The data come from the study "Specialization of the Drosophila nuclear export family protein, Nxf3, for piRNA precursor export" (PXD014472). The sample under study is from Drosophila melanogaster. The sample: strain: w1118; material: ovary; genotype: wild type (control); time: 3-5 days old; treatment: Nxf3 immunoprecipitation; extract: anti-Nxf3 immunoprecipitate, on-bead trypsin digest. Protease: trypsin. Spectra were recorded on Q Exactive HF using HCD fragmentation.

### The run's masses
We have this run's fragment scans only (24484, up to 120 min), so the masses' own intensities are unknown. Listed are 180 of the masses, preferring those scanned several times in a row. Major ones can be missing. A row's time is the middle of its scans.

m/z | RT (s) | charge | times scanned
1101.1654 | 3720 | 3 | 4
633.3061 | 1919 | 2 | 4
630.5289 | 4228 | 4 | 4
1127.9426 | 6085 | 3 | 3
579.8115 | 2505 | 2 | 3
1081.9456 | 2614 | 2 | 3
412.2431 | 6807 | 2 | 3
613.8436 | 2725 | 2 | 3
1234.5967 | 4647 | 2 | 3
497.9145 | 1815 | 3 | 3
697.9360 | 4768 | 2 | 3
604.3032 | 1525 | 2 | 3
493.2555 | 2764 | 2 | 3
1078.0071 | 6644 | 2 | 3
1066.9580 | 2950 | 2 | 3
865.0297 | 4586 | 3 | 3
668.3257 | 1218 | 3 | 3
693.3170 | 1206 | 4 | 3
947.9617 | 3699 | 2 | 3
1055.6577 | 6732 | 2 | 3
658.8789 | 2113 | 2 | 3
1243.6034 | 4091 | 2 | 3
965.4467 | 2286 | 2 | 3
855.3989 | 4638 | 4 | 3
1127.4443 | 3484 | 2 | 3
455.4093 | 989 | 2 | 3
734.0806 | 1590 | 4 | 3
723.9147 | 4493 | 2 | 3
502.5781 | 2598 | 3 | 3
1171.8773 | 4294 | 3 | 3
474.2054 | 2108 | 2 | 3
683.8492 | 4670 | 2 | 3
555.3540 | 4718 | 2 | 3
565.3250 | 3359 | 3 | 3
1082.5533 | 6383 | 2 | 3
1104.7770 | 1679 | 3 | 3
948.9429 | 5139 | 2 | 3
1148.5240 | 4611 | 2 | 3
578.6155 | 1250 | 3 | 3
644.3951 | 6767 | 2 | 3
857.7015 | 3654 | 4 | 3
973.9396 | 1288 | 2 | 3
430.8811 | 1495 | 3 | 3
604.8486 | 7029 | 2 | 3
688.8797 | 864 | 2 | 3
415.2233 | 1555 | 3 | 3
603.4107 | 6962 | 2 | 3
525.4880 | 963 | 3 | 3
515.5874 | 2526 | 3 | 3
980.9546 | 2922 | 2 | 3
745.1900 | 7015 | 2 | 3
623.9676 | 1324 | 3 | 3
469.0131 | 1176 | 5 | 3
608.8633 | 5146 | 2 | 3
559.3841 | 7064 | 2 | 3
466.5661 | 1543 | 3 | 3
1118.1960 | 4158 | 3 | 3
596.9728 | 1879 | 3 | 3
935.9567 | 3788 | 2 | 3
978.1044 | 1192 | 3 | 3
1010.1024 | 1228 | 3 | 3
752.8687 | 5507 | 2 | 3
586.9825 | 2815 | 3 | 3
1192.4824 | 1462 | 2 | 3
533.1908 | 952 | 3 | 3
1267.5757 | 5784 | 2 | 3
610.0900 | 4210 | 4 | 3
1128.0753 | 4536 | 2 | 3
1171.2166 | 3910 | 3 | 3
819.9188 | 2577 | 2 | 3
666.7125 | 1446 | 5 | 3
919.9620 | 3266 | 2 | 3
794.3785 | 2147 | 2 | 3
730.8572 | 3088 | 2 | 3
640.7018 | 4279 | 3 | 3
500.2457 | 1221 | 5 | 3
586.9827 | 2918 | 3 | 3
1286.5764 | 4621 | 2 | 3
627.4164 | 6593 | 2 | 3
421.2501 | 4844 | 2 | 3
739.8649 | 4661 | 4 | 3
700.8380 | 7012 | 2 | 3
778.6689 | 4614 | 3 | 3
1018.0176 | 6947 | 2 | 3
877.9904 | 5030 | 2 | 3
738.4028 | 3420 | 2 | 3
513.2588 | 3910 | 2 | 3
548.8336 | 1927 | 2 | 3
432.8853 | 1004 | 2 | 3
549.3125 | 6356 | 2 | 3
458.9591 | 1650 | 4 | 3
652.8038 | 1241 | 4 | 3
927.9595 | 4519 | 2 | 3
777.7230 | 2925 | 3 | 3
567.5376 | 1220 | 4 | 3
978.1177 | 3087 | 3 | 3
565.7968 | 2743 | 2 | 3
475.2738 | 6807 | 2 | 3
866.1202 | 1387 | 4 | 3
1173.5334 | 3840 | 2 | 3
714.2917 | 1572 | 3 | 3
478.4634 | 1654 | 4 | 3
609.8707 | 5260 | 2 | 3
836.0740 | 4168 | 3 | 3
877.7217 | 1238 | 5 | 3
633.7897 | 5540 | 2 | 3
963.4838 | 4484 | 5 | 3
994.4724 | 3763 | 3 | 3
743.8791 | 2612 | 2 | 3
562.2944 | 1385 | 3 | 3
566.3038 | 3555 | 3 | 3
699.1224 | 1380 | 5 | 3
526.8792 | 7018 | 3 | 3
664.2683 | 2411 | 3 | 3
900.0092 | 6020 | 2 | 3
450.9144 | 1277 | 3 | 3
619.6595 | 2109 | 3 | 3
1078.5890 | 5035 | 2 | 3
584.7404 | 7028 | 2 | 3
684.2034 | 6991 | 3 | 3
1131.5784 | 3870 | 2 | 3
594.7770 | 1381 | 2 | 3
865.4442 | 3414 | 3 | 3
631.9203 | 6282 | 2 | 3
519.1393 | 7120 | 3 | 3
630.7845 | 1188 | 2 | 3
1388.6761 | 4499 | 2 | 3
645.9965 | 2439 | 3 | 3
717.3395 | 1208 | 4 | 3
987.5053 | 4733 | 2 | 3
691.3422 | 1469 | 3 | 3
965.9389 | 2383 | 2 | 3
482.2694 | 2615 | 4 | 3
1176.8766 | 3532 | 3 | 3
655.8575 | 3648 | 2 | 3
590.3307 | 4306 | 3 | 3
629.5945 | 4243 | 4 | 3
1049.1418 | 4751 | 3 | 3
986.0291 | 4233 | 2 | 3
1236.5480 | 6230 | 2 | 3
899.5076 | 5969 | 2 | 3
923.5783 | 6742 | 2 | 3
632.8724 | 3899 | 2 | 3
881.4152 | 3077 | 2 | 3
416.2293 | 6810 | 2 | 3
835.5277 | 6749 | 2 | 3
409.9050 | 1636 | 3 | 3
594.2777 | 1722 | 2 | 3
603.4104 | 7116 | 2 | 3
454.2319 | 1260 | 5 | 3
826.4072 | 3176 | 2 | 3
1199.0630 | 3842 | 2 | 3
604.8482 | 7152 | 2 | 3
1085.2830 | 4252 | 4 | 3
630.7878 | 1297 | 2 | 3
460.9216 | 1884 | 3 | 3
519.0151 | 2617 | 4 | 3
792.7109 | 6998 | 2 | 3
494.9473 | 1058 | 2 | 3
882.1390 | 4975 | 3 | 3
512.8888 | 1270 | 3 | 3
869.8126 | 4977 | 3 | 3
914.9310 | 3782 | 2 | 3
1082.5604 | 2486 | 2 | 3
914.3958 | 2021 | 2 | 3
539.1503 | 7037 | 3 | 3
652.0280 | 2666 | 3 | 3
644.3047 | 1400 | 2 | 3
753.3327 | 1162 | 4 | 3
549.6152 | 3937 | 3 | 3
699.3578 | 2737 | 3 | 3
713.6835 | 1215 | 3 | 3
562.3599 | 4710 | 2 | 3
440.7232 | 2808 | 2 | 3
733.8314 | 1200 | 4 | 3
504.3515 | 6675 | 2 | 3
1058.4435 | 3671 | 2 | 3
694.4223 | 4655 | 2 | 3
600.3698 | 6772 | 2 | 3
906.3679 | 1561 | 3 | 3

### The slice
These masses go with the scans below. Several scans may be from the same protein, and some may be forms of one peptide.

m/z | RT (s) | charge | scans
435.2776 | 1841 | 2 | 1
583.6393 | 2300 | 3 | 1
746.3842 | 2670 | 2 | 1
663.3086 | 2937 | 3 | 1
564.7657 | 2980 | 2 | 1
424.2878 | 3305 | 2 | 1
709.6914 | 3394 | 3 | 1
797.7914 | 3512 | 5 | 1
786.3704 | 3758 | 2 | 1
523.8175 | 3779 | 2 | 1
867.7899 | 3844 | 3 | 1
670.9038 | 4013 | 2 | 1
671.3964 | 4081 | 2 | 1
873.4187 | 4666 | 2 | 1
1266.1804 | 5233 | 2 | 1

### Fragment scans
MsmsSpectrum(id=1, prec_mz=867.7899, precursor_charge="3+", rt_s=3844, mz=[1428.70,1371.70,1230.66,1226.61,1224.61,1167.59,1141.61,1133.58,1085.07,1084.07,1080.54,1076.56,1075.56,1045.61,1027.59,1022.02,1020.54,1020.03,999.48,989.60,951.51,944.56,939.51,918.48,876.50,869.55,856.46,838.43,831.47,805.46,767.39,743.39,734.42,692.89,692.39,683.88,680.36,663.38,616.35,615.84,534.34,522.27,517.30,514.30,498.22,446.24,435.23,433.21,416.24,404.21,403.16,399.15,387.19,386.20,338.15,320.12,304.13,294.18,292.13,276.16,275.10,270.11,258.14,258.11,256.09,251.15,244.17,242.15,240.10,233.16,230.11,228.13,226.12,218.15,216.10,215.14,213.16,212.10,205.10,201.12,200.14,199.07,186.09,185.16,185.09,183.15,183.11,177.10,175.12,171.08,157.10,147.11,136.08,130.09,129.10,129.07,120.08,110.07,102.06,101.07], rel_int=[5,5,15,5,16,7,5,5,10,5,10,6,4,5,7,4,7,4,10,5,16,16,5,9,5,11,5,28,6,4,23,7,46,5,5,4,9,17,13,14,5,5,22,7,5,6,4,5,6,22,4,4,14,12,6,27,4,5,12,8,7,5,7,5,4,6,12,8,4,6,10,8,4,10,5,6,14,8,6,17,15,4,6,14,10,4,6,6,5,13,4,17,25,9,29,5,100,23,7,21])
Ion assignments: 101.07 immonium Q, 102.06 immonium E, 110.07 immonium H, 120.08 immonium F, 129.10 y1-H2O, 130.09 y1-NH3, 136.08 immonium Y, 147.11 y1, 177.10 internal GF-CO, 185.16 a2, 186.09 internal QG, 205.10 internal GF, 212.10 internal TQ-H2O, 213.16 b2, 215.14 internal LT, 230.11 internal TQ, 240.10 internal QE-H2O, 242.15 internal IQ, 258.11 internal QE, 258.14 y2-H2O, 276.16 y2, 292.13 internal FGS, 338.15 internal AHE, 386.20 y3-H2O, 387.19 y3-NH3, 404.21 y3, 416.24 b8^2, 435.23 internal LASY, 514.30 b10-H2O^2, 517.30 y4, 534.34 b5, 615.84 b12^2, 663.38 b6, 680.36 y5, 734.42 b7, 767.39 y6, 831.47 b8, 838.43 y7, 944.56 b9, 951.51 y8, 1027.59 b10-H2O, 1045.61 b10, 1167.59 y10, 1224.61 y11, 1428.70 y13
First choice: VIIAHEAPLTQGFGSELASYIQEK (prob. 99%)

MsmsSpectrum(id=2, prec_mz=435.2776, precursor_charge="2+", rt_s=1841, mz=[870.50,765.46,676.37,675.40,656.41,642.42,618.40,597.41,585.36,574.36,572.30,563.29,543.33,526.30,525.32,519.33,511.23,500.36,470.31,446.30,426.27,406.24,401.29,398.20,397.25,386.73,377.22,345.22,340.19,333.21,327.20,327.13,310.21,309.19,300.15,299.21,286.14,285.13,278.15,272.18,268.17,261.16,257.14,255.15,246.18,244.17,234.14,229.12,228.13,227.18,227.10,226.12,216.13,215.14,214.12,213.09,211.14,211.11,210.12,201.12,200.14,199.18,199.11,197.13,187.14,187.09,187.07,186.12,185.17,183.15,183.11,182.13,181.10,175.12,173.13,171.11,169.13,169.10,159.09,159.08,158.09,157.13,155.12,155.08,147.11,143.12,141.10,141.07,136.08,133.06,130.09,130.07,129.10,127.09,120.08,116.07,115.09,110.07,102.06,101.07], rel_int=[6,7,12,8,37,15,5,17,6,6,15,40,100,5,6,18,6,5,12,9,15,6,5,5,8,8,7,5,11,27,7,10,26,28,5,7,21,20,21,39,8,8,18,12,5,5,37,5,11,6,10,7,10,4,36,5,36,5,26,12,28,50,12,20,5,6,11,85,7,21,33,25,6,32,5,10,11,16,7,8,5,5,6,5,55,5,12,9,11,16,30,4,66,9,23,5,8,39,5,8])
Ion assignments: 101.07 a1, 129.10 y1-H2O, 130.09 y1-NH3, 147.11 y1, 200.14 a2, 210.12 b2-H2O, 211.11 b2-NH3, 215.14 y4-NH3^2, 216.13 y2-H2O, 228.13 b2, 234.14 y2, 272.18 y5^2, 299.21 a3, 309.19 b3-H2O, 310.21 internal VPL, 327.20 b3, 333.21 y3, 397.25 internal PLVS, 406.24 b4-H2O, 426.27 prec-H2O^2, 446.30 y4, 519.33 b5-H2O, 618.40 b6-H2O, 642.42 y6
First choice: QVVPLVSK (prob. 95%)

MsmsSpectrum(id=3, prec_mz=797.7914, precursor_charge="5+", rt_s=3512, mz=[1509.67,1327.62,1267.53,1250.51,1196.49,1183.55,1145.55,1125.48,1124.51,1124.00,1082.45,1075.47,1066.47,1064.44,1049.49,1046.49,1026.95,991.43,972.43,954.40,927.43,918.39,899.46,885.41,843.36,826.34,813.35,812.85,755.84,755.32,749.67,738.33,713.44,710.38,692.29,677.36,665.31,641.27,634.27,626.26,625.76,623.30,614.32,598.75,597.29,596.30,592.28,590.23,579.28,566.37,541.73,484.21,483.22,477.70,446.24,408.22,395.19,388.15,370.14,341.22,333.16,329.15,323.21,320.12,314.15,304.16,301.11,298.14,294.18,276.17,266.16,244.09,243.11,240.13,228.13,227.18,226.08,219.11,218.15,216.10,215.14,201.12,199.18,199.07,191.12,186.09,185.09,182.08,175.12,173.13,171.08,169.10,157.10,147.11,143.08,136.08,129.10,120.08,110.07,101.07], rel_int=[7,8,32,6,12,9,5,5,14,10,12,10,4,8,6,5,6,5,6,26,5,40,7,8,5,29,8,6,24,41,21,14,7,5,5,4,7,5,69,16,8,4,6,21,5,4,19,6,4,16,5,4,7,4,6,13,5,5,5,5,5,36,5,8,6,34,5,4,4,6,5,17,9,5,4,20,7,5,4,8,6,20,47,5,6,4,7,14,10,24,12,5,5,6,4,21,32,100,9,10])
Ion assignments: 110.07 immonium H, 120.08 immonium F, 175.12 y1, 199.18 a2, 227.18 b2, 294.18 internal PPV, 298.14 internal PAE, 301.11 internal NEG, 304.16 y2, 323.21 b3-H2O, 341.22 b3, 388.15 internal NEGS, 395.19 y9^3, 408.22 internal PPVN, 592.28 y9^2, 596.30 b6-H2O, 597.29 b6-NH3, 614.32 b6, 641.27 y10-NH3^2, 692.29 y5, 710.38 b7-NH3, 749.67 y19^3, 812.85 y13^2, 813.35 y13^2 13C, 885.41 y23^3, 918.39 y7, 991.43 y16^2, 1026.95 y17^2, 1046.49 y8, 1066.47 y18-H2O^2, 1075.47 y18^2, 1124.00 y19^2, 1124.51 y19^2 13C, 1183.55 y9, 1327.62 y23^2, 1509.67 y12
First choice: IINEGSLLTDFKPPVNPPAEIDDPNDHKPESWDER (prob. 90%)

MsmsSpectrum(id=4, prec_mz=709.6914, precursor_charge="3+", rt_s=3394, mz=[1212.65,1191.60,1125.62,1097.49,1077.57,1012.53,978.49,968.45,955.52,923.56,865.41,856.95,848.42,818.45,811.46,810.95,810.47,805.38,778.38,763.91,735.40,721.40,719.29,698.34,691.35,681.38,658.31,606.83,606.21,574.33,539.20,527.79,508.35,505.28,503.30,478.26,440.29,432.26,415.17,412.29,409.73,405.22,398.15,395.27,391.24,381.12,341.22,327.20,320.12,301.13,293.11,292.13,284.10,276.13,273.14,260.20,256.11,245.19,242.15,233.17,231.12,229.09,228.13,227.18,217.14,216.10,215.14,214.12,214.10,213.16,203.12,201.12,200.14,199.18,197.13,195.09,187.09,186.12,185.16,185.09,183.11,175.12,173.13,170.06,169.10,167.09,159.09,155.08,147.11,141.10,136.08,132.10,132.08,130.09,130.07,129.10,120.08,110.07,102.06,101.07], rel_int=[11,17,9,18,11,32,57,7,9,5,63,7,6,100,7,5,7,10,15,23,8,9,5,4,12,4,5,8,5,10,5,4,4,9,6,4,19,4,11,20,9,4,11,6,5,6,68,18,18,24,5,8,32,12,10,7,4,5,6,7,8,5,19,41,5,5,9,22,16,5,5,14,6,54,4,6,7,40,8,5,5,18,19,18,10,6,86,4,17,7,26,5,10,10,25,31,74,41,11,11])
Ion assignments: 110.07 immonium H, 120.08 immonium F, 159.09 immonium W, 175.12 y1, 273.14 a2, 284.10 b2-NH3, 301.13 b2, 398.15 b3-NH3, 409.73 y8^2, 415.17 b3, 432.26 y4, 478.26 y9^2, 503.30 y5, 574.33 y6, 606.83 y12^2, 721.40 y7, 735.40 y15^2, 763.91 y16^2, 818.45 y8, 856.95 y17^2, 955.52 y9, 1012.53 y10, 1125.62 y11, 1212.65 y12
First choice: WNNWGGSLSIGHPFAATGVR (prob. 99%)

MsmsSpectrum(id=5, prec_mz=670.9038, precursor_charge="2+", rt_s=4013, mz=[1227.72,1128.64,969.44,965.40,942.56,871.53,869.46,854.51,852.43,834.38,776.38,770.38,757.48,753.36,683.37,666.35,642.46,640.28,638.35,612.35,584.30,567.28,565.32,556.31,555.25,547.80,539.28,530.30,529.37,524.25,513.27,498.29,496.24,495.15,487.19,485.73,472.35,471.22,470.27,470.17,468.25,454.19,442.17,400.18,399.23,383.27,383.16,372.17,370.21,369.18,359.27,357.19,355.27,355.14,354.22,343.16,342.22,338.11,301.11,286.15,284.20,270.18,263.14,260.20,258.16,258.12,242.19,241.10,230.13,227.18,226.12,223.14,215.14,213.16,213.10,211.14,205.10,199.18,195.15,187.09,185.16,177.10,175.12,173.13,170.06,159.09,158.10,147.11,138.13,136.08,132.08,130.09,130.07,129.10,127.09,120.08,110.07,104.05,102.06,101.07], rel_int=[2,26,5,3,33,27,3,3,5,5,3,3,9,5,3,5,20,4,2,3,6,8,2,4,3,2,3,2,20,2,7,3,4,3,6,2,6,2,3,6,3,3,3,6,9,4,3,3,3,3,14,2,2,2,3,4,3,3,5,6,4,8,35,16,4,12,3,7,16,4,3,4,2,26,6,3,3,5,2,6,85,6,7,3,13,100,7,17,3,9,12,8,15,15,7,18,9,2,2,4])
Ion assignments: 129.10 y1-H2O, 130.09 y1-NH3, 147.11 y1, 159.09 immonium W, 185.16 a2, 195.15 b2-H2O, 213.16 b2, 230.13 internal WA-CO, 242.19 y2-H2O, 258.12 internal WA, 258.16 internal VW-CO, 260.20 y2, 270.18 internal GLV, 284.20 internal LGL, 286.15 internal VW, 301.11 internal AND, 343.16 internal NDL, 357.19 internal VWA, 359.27 y3, 372.17 internal WAN, 383.27 internal LGLV, 400.18 internal NDLG, 470.27 b4, 472.35 y4, 487.19 internal WAND, 529.37 y5, 556.31 y10-NH3^2, 642.46 y6, 757.48 y7, 852.43 b8-NH3, 854.51 y8-NH3, 869.46 b8, 871.53 y8, 942.56 y9, 1128.64 y10, 1227.72 y11
First choice: IVWANDLGLVLK (prob. 99%)

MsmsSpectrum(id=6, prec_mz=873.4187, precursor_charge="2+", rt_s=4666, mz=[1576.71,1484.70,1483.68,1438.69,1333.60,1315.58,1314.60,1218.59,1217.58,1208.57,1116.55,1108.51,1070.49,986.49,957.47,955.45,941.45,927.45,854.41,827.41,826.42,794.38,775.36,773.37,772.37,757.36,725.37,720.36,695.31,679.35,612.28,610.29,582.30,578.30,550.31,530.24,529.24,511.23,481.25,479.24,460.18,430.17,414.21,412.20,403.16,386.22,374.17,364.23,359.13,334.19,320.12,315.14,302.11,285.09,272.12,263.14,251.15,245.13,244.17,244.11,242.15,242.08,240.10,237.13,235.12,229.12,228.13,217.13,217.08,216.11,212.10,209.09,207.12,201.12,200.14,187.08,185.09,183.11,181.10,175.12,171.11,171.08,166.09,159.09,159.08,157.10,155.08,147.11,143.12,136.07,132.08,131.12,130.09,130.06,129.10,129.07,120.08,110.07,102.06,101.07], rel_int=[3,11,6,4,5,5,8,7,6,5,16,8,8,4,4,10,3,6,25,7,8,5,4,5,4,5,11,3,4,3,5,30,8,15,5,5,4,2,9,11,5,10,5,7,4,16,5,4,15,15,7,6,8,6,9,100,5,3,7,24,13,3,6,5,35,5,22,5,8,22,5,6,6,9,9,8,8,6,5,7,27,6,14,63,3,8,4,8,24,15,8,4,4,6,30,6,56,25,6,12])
Ion assignments: 101.07 internal AG-CO, 102.06 immonium E, 110.07 immonium H, 120.08 immonium F, 129.07 internal AG, 143.12 a2, 159.09 immonium W, 166.09 y1, 171.11 b2, 200.14 a3, 207.12 internal PH-CO, 216.11 internal GW-CO, 217.08 internal DT, 228.13 b3, 235.12 internal PH, 237.13 internal HV, 244.11 internal GW, 263.14 y2, 315.14 internal AGW, 334.19 internal PHV, 359.13 internal GWD, 374.17 y3-H2O, 386.22 a4, 403.16 internal WDT, 414.21 b4, 430.17 internal AGWD, 460.18 internal GWDT, 479.24 internal PFPH, 481.25 internal FPHV, 511.23 b5-H2O, 529.24 b5, 578.30 internal PFPHV, 610.29 internal PHVFE, 612.28 b6-H2O, 725.37 internal PFPHVF, 757.36 y6-H2O, 775.36 y6, 854.41 y7-H2O, 1108.51 b10, 1116.55 y9, 1217.58 y10, 1218.59 y10 13C, 1314.60 y11-H2O, 1483.68 b13
First choice: VAGWDTPFPHVFEPF (prob. 99%)

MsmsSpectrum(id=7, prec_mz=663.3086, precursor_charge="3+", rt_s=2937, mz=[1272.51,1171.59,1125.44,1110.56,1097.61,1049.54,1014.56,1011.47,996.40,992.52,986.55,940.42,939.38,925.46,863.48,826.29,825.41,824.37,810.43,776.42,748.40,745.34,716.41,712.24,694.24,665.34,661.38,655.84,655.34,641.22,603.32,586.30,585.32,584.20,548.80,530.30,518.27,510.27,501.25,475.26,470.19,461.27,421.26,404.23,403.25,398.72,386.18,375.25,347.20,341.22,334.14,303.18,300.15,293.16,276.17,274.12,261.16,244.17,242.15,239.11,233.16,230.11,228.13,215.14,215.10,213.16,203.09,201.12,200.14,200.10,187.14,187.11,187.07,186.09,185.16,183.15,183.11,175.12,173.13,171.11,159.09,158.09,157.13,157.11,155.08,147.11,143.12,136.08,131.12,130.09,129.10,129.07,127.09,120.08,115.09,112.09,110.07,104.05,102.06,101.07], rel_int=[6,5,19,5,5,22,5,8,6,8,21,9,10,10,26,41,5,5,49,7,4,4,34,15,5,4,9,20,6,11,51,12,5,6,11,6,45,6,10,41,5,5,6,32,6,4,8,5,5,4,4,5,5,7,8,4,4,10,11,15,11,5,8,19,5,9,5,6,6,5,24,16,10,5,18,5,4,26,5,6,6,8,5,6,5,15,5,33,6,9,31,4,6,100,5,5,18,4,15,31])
Ion assignments: 101.07 immonium Q, 102.06 immonium E, 110.07 immonium H, 112.09 immonium R-NH3, 120.08 immonium F, 129.07 internal GA, 143.12 internal LG-CO, 157.11 y1-H2O, 158.09 y1-NH3, 171.11 internal LG, 175.12 y1, 186.09 internal AN, 187.07 internal GE, 200.10 internal QA, 200.14 internal NL-CO, 228.13 internal NL, 230.11 internal GAT, 233.16 internal FL-CO, 239.11 b2, 242.15 internal LQ, 261.16 internal FL, 276.17 y2, 293.16 y6-H2O^2, 300.15 internal LGE, 334.14 internal GEF, 347.20 y3, 404.23 y4, 470.19 b9^2, 475.26 y5, 584.20 b5, 585.32 y6-H2O, 586.30 y6-NH3, 603.32 y6, 641.22 b6, 665.34 y13-H2O^2, 694.24 b7-H2O, 716.41 y7, 826.29 b8, 863.48 y8, 939.38 b9, 992.52 y9, 996.40 b10, 1049.54 y10, 1125.44 b11, 1272.51 b12
First choice: THDDDGANLGEFLQAGATR (prob. 99%)

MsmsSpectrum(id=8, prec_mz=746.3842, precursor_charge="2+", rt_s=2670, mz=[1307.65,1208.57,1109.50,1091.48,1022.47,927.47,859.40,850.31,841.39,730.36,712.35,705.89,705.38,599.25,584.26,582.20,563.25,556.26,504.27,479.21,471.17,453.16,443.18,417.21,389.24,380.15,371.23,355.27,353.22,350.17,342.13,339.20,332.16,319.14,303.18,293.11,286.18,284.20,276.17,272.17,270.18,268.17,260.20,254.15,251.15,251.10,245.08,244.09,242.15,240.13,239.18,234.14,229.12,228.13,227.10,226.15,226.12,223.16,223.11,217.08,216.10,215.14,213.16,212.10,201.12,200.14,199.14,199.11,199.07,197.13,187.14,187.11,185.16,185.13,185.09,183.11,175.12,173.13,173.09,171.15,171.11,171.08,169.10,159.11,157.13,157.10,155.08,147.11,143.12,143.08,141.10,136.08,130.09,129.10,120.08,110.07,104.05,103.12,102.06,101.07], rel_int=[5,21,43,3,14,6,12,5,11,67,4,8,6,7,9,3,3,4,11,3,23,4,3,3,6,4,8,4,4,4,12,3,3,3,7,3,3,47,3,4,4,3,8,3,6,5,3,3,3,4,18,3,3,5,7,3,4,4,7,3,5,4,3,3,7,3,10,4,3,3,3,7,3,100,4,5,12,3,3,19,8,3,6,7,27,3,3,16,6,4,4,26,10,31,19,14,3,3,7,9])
Ion assignments: 102.06 immonium E, 129.10 y1-H2O, 130.09 y1-NH3, 136.08 immonium Y, 143.12 internal AV-CO, 147.11 y1, 157.13 a2, 159.11 internal VS-CO, 169.10 internal VS-H2O, 171.11 internal AV, 171.15 internal VV-CO, 185.13 b2, 187.11 internal VS, 199.11 internal EP-CO, 199.14 internal VV, 217.08 internal ED-CO, 223.11 internal SY-CO, 227.10 internal EP, 245.08 internal ED, 251.10 internal SY, 260.20 y2, 268.17 internal VVS-H2O, 270.18 internal AVV, 284.20 b3, 286.18 internal VVS, 293.11 internal YE, 332.16 internal VSY-H2O, 342.13 internal PED, 350.17 internal VSY, 371.23 y3-H2O, 389.24 y3, 471.17 internal EPED, 479.21 internal VSYE, 504.27 y4, 584.26 internal PEDEI, 712.35 y6-H2O, 730.36 y6, 841.39 y7-H2O, 859.40 y7, 1022.47 y8, 1091.48 y9-H2O, 1109.50 y9, 1208.57 y10
First choice: IAVVSYEPEDEIK (prob. 99%)

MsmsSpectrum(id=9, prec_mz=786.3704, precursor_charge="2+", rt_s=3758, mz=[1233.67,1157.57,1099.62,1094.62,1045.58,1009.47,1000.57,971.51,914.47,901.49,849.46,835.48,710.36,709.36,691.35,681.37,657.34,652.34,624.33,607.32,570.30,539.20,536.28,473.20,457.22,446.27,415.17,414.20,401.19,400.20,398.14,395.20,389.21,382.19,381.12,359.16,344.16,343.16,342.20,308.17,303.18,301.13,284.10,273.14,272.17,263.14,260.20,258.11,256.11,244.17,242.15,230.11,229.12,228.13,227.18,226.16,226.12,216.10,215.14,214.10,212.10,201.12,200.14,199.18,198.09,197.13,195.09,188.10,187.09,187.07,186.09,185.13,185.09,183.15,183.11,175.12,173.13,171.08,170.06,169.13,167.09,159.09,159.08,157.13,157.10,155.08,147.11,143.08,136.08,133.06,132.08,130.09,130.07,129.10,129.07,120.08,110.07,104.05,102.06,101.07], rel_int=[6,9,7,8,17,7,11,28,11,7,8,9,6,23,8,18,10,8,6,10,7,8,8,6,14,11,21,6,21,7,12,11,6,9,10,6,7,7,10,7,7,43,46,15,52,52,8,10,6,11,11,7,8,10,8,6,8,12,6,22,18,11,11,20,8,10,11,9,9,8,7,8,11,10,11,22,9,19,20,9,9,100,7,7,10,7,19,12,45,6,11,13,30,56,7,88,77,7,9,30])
Against scan 4, this peptide measures about 555.33 Da lighter. The peaks in common include that scan's b2 and b3. Moved by the same mass: scan 4's y9 to 400.20 (y3 here), y11 to 570.30 (y5 here).
Ion assignments: 110.07 immonium H, 120.08 immonium F, 159.09 immonium W, 263.14 y2, 273.14 a2, 284.10 b2-NH3, 301.13 b2, 308.17 internal IGH, 382.19 y3-H2O, 395.20 internal SIGH, 398.14 b3-NH3, 400.20 y3, 415.17 b3, 457.22 y4, 570.30 y5, 657.34 y6, 914.47 y9, 971.51 y10, 1157.57 y11
First choice: WNNWGGSLSIGHPF (prob. 99%)

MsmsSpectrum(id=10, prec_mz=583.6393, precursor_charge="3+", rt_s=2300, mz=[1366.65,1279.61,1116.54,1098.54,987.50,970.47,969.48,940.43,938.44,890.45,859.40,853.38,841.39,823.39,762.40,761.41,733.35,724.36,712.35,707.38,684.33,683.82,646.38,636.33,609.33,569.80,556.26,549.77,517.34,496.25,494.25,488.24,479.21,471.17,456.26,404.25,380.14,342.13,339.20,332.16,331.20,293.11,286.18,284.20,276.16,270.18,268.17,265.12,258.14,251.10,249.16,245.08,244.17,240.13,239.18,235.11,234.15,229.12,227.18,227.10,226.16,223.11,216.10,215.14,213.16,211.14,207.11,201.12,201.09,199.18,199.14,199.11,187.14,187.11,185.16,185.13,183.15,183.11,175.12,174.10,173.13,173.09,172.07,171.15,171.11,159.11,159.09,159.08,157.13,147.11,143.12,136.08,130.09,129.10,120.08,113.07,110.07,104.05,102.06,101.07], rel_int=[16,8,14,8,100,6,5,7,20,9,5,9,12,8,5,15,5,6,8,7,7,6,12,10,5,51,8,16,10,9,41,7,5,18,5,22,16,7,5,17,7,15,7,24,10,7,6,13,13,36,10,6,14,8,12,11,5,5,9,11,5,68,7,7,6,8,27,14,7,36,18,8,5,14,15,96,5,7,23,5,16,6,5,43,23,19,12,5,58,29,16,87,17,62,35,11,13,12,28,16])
Against scan 8, this peptide measures about 257.14 Da heavier. Shared peaks include that scan's b2, b3 and y1. Moved by the same mass: that scan's y2 to 517.34 (y4 here), y3 to 646.38 (y5 here), y4 to 761.41 (y6 here), y6 to 987.50 (y8 here), y7 to 1116.54 (y9 here).
Ion assignments: 102.06 immonium E, 129.10 y1-H2O, 130.09 y1-NH3, 136.08 immonium Y, 147.11 y1, 157.13 a2, 185.13 b2, 258.14 y2-H2O, 268.17 internal VVS-H2O, 270.18 internal AVV, 276.16 y2, 284.20 b3, 286.18 internal VVS, 342.13 internal PED, 380.14 internal SYE, 404.25 y3, 471.17 internal EPED, 479.21 internal VSYE, 494.25 y8^2, 517.34 y4, 549.77 y9-H2O^2, 646.38 y5, 683.82 y11^2, 684.33 y11^2 13C, 712.35 internal PEDEIK, 724.36 y12-H2O^2, 733.35 y12^2, 761.41 y6, 762.40 b7, 890.45 y7, 969.48 y8-H2O, 987.50 y8, 1098.54 y9-H2O, 1116.54 y9, 1279.61 y10, 1366.65 y11
First choice: IAVVSYEPEDEIKEK (prob. 99%)

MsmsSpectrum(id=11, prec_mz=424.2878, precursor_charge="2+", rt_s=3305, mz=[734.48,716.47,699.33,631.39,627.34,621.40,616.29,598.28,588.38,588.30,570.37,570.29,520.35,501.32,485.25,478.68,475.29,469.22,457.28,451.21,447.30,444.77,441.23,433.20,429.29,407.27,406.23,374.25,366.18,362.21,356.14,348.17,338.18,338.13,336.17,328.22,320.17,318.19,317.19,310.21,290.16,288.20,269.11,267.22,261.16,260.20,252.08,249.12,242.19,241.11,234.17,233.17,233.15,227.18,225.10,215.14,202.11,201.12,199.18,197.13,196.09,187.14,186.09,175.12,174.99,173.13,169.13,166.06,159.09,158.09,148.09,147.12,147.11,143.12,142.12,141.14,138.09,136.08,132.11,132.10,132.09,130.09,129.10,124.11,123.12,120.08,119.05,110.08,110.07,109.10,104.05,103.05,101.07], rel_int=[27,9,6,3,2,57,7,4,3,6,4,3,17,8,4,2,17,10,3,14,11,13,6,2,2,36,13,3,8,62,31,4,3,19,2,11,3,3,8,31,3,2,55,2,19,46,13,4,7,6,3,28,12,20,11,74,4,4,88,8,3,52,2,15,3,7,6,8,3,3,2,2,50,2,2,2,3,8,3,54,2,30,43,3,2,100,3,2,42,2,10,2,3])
Ion assignments: 120.08 immonium F, 129.10 y1-H2O, 130.09 y1-NH3, 147.11 y1, 199.18 a2, 227.18 b2, 242.19 y2-H2O, 260.20 y2, 310.21 b3-H2O, 328.22 b3, 362.21 internal TLF, 374.25 internal LFI, 407.27 y3, 475.29 internal LTLF, 520.35 y4, 570.37 b5-H2O, 588.38 b5, 621.40 y5, 716.47 y6-H2O, 734.48 y6
First choice: ILTLFIK (prob. 99%)

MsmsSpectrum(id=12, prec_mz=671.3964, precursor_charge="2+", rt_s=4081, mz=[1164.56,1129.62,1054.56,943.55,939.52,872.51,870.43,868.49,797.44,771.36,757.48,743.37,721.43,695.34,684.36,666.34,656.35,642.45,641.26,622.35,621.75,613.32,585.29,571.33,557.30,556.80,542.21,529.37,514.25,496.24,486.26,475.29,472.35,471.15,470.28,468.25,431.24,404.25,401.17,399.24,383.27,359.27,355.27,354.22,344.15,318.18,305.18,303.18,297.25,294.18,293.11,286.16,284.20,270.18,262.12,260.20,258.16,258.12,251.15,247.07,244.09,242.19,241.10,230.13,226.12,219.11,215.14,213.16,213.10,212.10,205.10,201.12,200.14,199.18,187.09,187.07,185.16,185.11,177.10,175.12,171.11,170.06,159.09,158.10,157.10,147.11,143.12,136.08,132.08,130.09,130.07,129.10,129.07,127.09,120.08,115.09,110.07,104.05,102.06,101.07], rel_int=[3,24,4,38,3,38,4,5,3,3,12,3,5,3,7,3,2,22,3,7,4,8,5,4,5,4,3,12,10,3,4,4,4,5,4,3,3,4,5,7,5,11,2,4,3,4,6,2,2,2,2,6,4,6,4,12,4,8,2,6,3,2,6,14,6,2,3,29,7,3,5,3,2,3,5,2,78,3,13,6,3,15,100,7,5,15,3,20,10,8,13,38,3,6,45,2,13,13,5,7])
Against scan 5, this peptide measures about 0.99 Da heavier. The peaks in common include scan 5's b4, y1, y2, y3, y4, y5, y6 and y7. Shifted by that mass: scan 5's y8 to 872.51, y9 to 943.55, y10 to 1129.62.
Ion assignments: 129.10 y1-H2O, 130.09 y1-NH3, 143.12 internal LG-CO, 147.11 y1, 159.09 immonium W, 171.11 internal LG, 185.16 a2, 187.07 internal AN(+0.98), 213.16 b2, 230.13 internal WA-CO, 242.19 y2-H2O, 258.12 internal WA, 260.20 y2, 270.18 internal GLV, 284.20 internal LGL, 286.16 internal VW, 344.15 internal N(+0.98)DL, 359.27 y3, 383.27 internal LGLV, 399.24 b3, 401.17 internal N(+0.98)DLG, 470.28 b4, 472.35 y4, 529.37 y5, 556.80 y10-NH3^2, 557.30 y10-NH3^2 13C, 642.45 y6, 757.48 y7, 872.51 y8, 943.55 y9, 1129.62 y10
First choice: IVWAN(+0.98)DLGLVLK (prob. 99%)

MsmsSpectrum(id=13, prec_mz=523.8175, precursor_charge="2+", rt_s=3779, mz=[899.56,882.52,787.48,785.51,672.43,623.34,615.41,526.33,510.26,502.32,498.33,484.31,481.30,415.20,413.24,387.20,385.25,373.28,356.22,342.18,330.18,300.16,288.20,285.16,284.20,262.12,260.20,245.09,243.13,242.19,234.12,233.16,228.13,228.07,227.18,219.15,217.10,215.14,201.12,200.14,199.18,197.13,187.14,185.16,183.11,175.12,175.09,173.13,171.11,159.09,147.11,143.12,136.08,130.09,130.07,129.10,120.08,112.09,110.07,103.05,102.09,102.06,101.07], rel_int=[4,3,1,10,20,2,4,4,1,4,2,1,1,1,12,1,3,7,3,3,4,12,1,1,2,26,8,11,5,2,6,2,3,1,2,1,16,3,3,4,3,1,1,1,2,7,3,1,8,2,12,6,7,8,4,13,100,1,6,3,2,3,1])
Ion assignments: 102.06 immonium E, 120.08 immonium F, 129.10 y1-H2O, 130.09 y1-NH3, 143.12 internal IG-CO, 147.11 y1, 171.11 internal IG, 199.18 internal LL-CO, 200.14 internal NI-CO, 215.14 internal LE-CO, 227.18 internal LL, 228.13 internal NI, 234.12 a2, 242.19 y2-H2O, 243.13 internal LE, 245.09 b2-NH3, 260.20 y2, 262.12 b2, 284.20 internal IGL, 285.16 internal NIG, 300.16 internal GLE, 356.22 internal LEL, 373.28 y3, 413.24 internal IGLE, 415.20 b4-NH3, 484.31 y4-H2O, 502.32 y4, 615.41 y5, 672.43 y6, 785.51 y7, 899.56 y8
First choice: FNIGLELLK (prob. 99%)

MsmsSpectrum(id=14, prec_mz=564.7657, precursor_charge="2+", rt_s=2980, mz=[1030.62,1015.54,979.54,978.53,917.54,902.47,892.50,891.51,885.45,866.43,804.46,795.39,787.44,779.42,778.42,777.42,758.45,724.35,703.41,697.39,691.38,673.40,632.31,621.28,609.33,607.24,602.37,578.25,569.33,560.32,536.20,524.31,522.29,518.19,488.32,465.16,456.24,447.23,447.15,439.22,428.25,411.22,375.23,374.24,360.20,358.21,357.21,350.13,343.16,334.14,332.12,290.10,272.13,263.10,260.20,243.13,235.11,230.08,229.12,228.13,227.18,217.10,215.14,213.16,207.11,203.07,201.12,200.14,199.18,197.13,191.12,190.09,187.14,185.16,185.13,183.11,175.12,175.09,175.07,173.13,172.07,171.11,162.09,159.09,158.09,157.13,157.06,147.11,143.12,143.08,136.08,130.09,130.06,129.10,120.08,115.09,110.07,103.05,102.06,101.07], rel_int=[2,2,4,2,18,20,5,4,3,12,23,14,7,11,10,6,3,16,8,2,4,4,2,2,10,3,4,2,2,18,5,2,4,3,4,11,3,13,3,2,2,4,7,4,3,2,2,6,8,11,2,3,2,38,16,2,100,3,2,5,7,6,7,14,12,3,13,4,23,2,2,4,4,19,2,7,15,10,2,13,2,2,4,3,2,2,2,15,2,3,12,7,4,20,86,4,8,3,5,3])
Ion assignments: 120.08 immonium F, 129.10 y1-H2O, 130.09 y1-NH3, 147.11 y1, 235.11 a2, 260.20 y2, 263.10 b2, 332.12 internal N(+0.98)SF-H2O, 334.14 b3, 350.13 internal N(+0.98)SF, 357.21 y3-H2O, 465.16 internal N(+0.98)SFD, 522.29 y4, 607.24 b6, 609.33 y5, 724.35 y6, 795.39 y7, 866.43 y8
First choice: DFAAN(+0.98)SFDIK (prob. 99%)

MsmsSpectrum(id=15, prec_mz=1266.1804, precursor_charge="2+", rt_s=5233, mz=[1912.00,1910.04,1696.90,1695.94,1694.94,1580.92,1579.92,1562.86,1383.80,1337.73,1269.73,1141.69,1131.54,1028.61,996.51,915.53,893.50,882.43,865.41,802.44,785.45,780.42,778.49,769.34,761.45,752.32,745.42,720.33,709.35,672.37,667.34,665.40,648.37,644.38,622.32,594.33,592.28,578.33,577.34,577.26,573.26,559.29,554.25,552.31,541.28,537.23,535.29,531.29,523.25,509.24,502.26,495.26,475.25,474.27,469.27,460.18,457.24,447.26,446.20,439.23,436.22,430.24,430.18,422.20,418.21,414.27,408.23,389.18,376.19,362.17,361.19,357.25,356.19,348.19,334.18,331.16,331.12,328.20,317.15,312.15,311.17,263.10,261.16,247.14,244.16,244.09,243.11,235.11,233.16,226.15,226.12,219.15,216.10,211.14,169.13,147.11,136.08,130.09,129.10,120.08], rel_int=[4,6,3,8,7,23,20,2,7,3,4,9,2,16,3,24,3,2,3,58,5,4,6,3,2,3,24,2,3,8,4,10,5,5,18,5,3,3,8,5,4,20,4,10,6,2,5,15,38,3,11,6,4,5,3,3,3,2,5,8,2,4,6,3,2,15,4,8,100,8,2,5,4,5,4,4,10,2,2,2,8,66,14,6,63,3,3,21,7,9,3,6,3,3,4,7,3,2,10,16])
Ion assignments: 120.08 immonium F, 129.10 y1-H2O, 130.09 y1-NH3, 136.08 immonium Y, 147.11 y1, 211.14 internal IP, 216.10 internal SQ, 219.15 internal FV-CO, 226.12 internal GPA, 226.15 y2-H2O, 233.16 internal FL-CO, 235.11 a2, 243.11 internal NQ, 244.09 internal QD, 244.16 y2, 247.14 internal FV, 261.16 internal FL, 263.10 b2, 311.17 internal PVN, 312.15 internal DPV, 331.12 internal SQD, 334.18 internal FVS, 348.19 a3, 356.19 internal NQL, 357.25 y3, 376.19 b3, 389.18 internal GPAY, 408.23 internal FLF, 414.27 y4, 439.23 internal PVNQ, 447.26 internal LFVS, 469.27 internal NQLL, 495.26 a4, 502.26 internal PAYGI, 523.25 b4, 552.31 internal PVNQL, 594.33 a5, 622.32 b5, 648.37 y6, 665.40 internal PVNQLL, 709.35 b6, 745.42 y7, 802.44 y8, 915.53 y9, 1028.61 y10, 1131.54 b10-NH3, 1141.69 y11, 1383.80 y13, 1579.92 y15, 1580.92 y15 13C, 1694.94 y16, 1695.94 y16 13C, 1910.04 y18
First choice: DFLFVSQDPVNQLLLGPAYGIPK (prob. 99%)

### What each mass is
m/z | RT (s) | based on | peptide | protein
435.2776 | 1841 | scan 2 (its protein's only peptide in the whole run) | QVVPLVSK | IP19519p (B3DMQ9) (rests on one peptide)
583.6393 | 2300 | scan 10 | IAVVSYEPEDEIKEK | GstS1
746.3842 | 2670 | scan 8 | IAVVSYEPEDEIK | GstS1
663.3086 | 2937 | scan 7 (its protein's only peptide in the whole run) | THDDDGANLGEFLQAGATR | Carboxypeptidase (Q9VDT5) (rests on one peptide)
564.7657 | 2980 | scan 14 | DFAAN(+0.98)SFDIK | Cnx99A
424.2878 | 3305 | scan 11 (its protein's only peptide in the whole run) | ILTLFIK | LD21924p (Q9VW10) (rests on one peptide)
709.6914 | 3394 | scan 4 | WNNWGGSLSIGHPFAATGVR | Mtpbeta
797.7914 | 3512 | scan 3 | IINEGSLLTDFKPPVNPPAEIDDPNDHKPESWDER | Cnx99A
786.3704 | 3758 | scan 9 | WNNWGGSLSIGHPF | Mtpbeta
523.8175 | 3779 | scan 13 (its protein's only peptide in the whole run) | FNIGLELLK | faf (rests on one peptide)
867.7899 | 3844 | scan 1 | VIIAHEAPLTQGFGSELASYIQEK | 2-oxoisovalerate dehydrogenase subunit beta, mitochondrial (H0RNB9)
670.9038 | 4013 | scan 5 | IVWANDLGLVLK | Cnx99A
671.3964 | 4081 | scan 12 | IVWAN(+0.98)DLGLVLK | Cnx99A
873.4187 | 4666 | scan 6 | VAGWDTPFPHVFEPF | 2-oxoisovalerate dehydrogenase subunit beta, mitochondrial (H0RNB9)
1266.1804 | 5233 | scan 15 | DFLFVSQDPVNQLLLGPAYGIPK | Mtpbeta

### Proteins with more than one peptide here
- Scans 1 and 6: 2 peptides of 2-oxoisovalerate dehydrogenase subunit beta, mitochondrial (CG17691-RE, H0RNB9). These scans cover residues 324-347 and 359-373 of its 391 residues.
- Scans 3, 5, 12 and 14: 3 peptides of Calnexin (Cnx99A, O02393). These scans cover residues 117-128, 263-297 and 456-465 of its 605 residues.
- Scans 4, 9 and 15: 3 peptides of acetyl-CoA C-acyltransferase (Mtpbeta, O77466). These scans cover residues 330-352 and 408-427 of its 469 residues.
- Scans 8 and 10: 2 peptides of Glutathione S-transferase S1 (GstS1, P41043). These scans cover residues 148-162 of its 249 residues.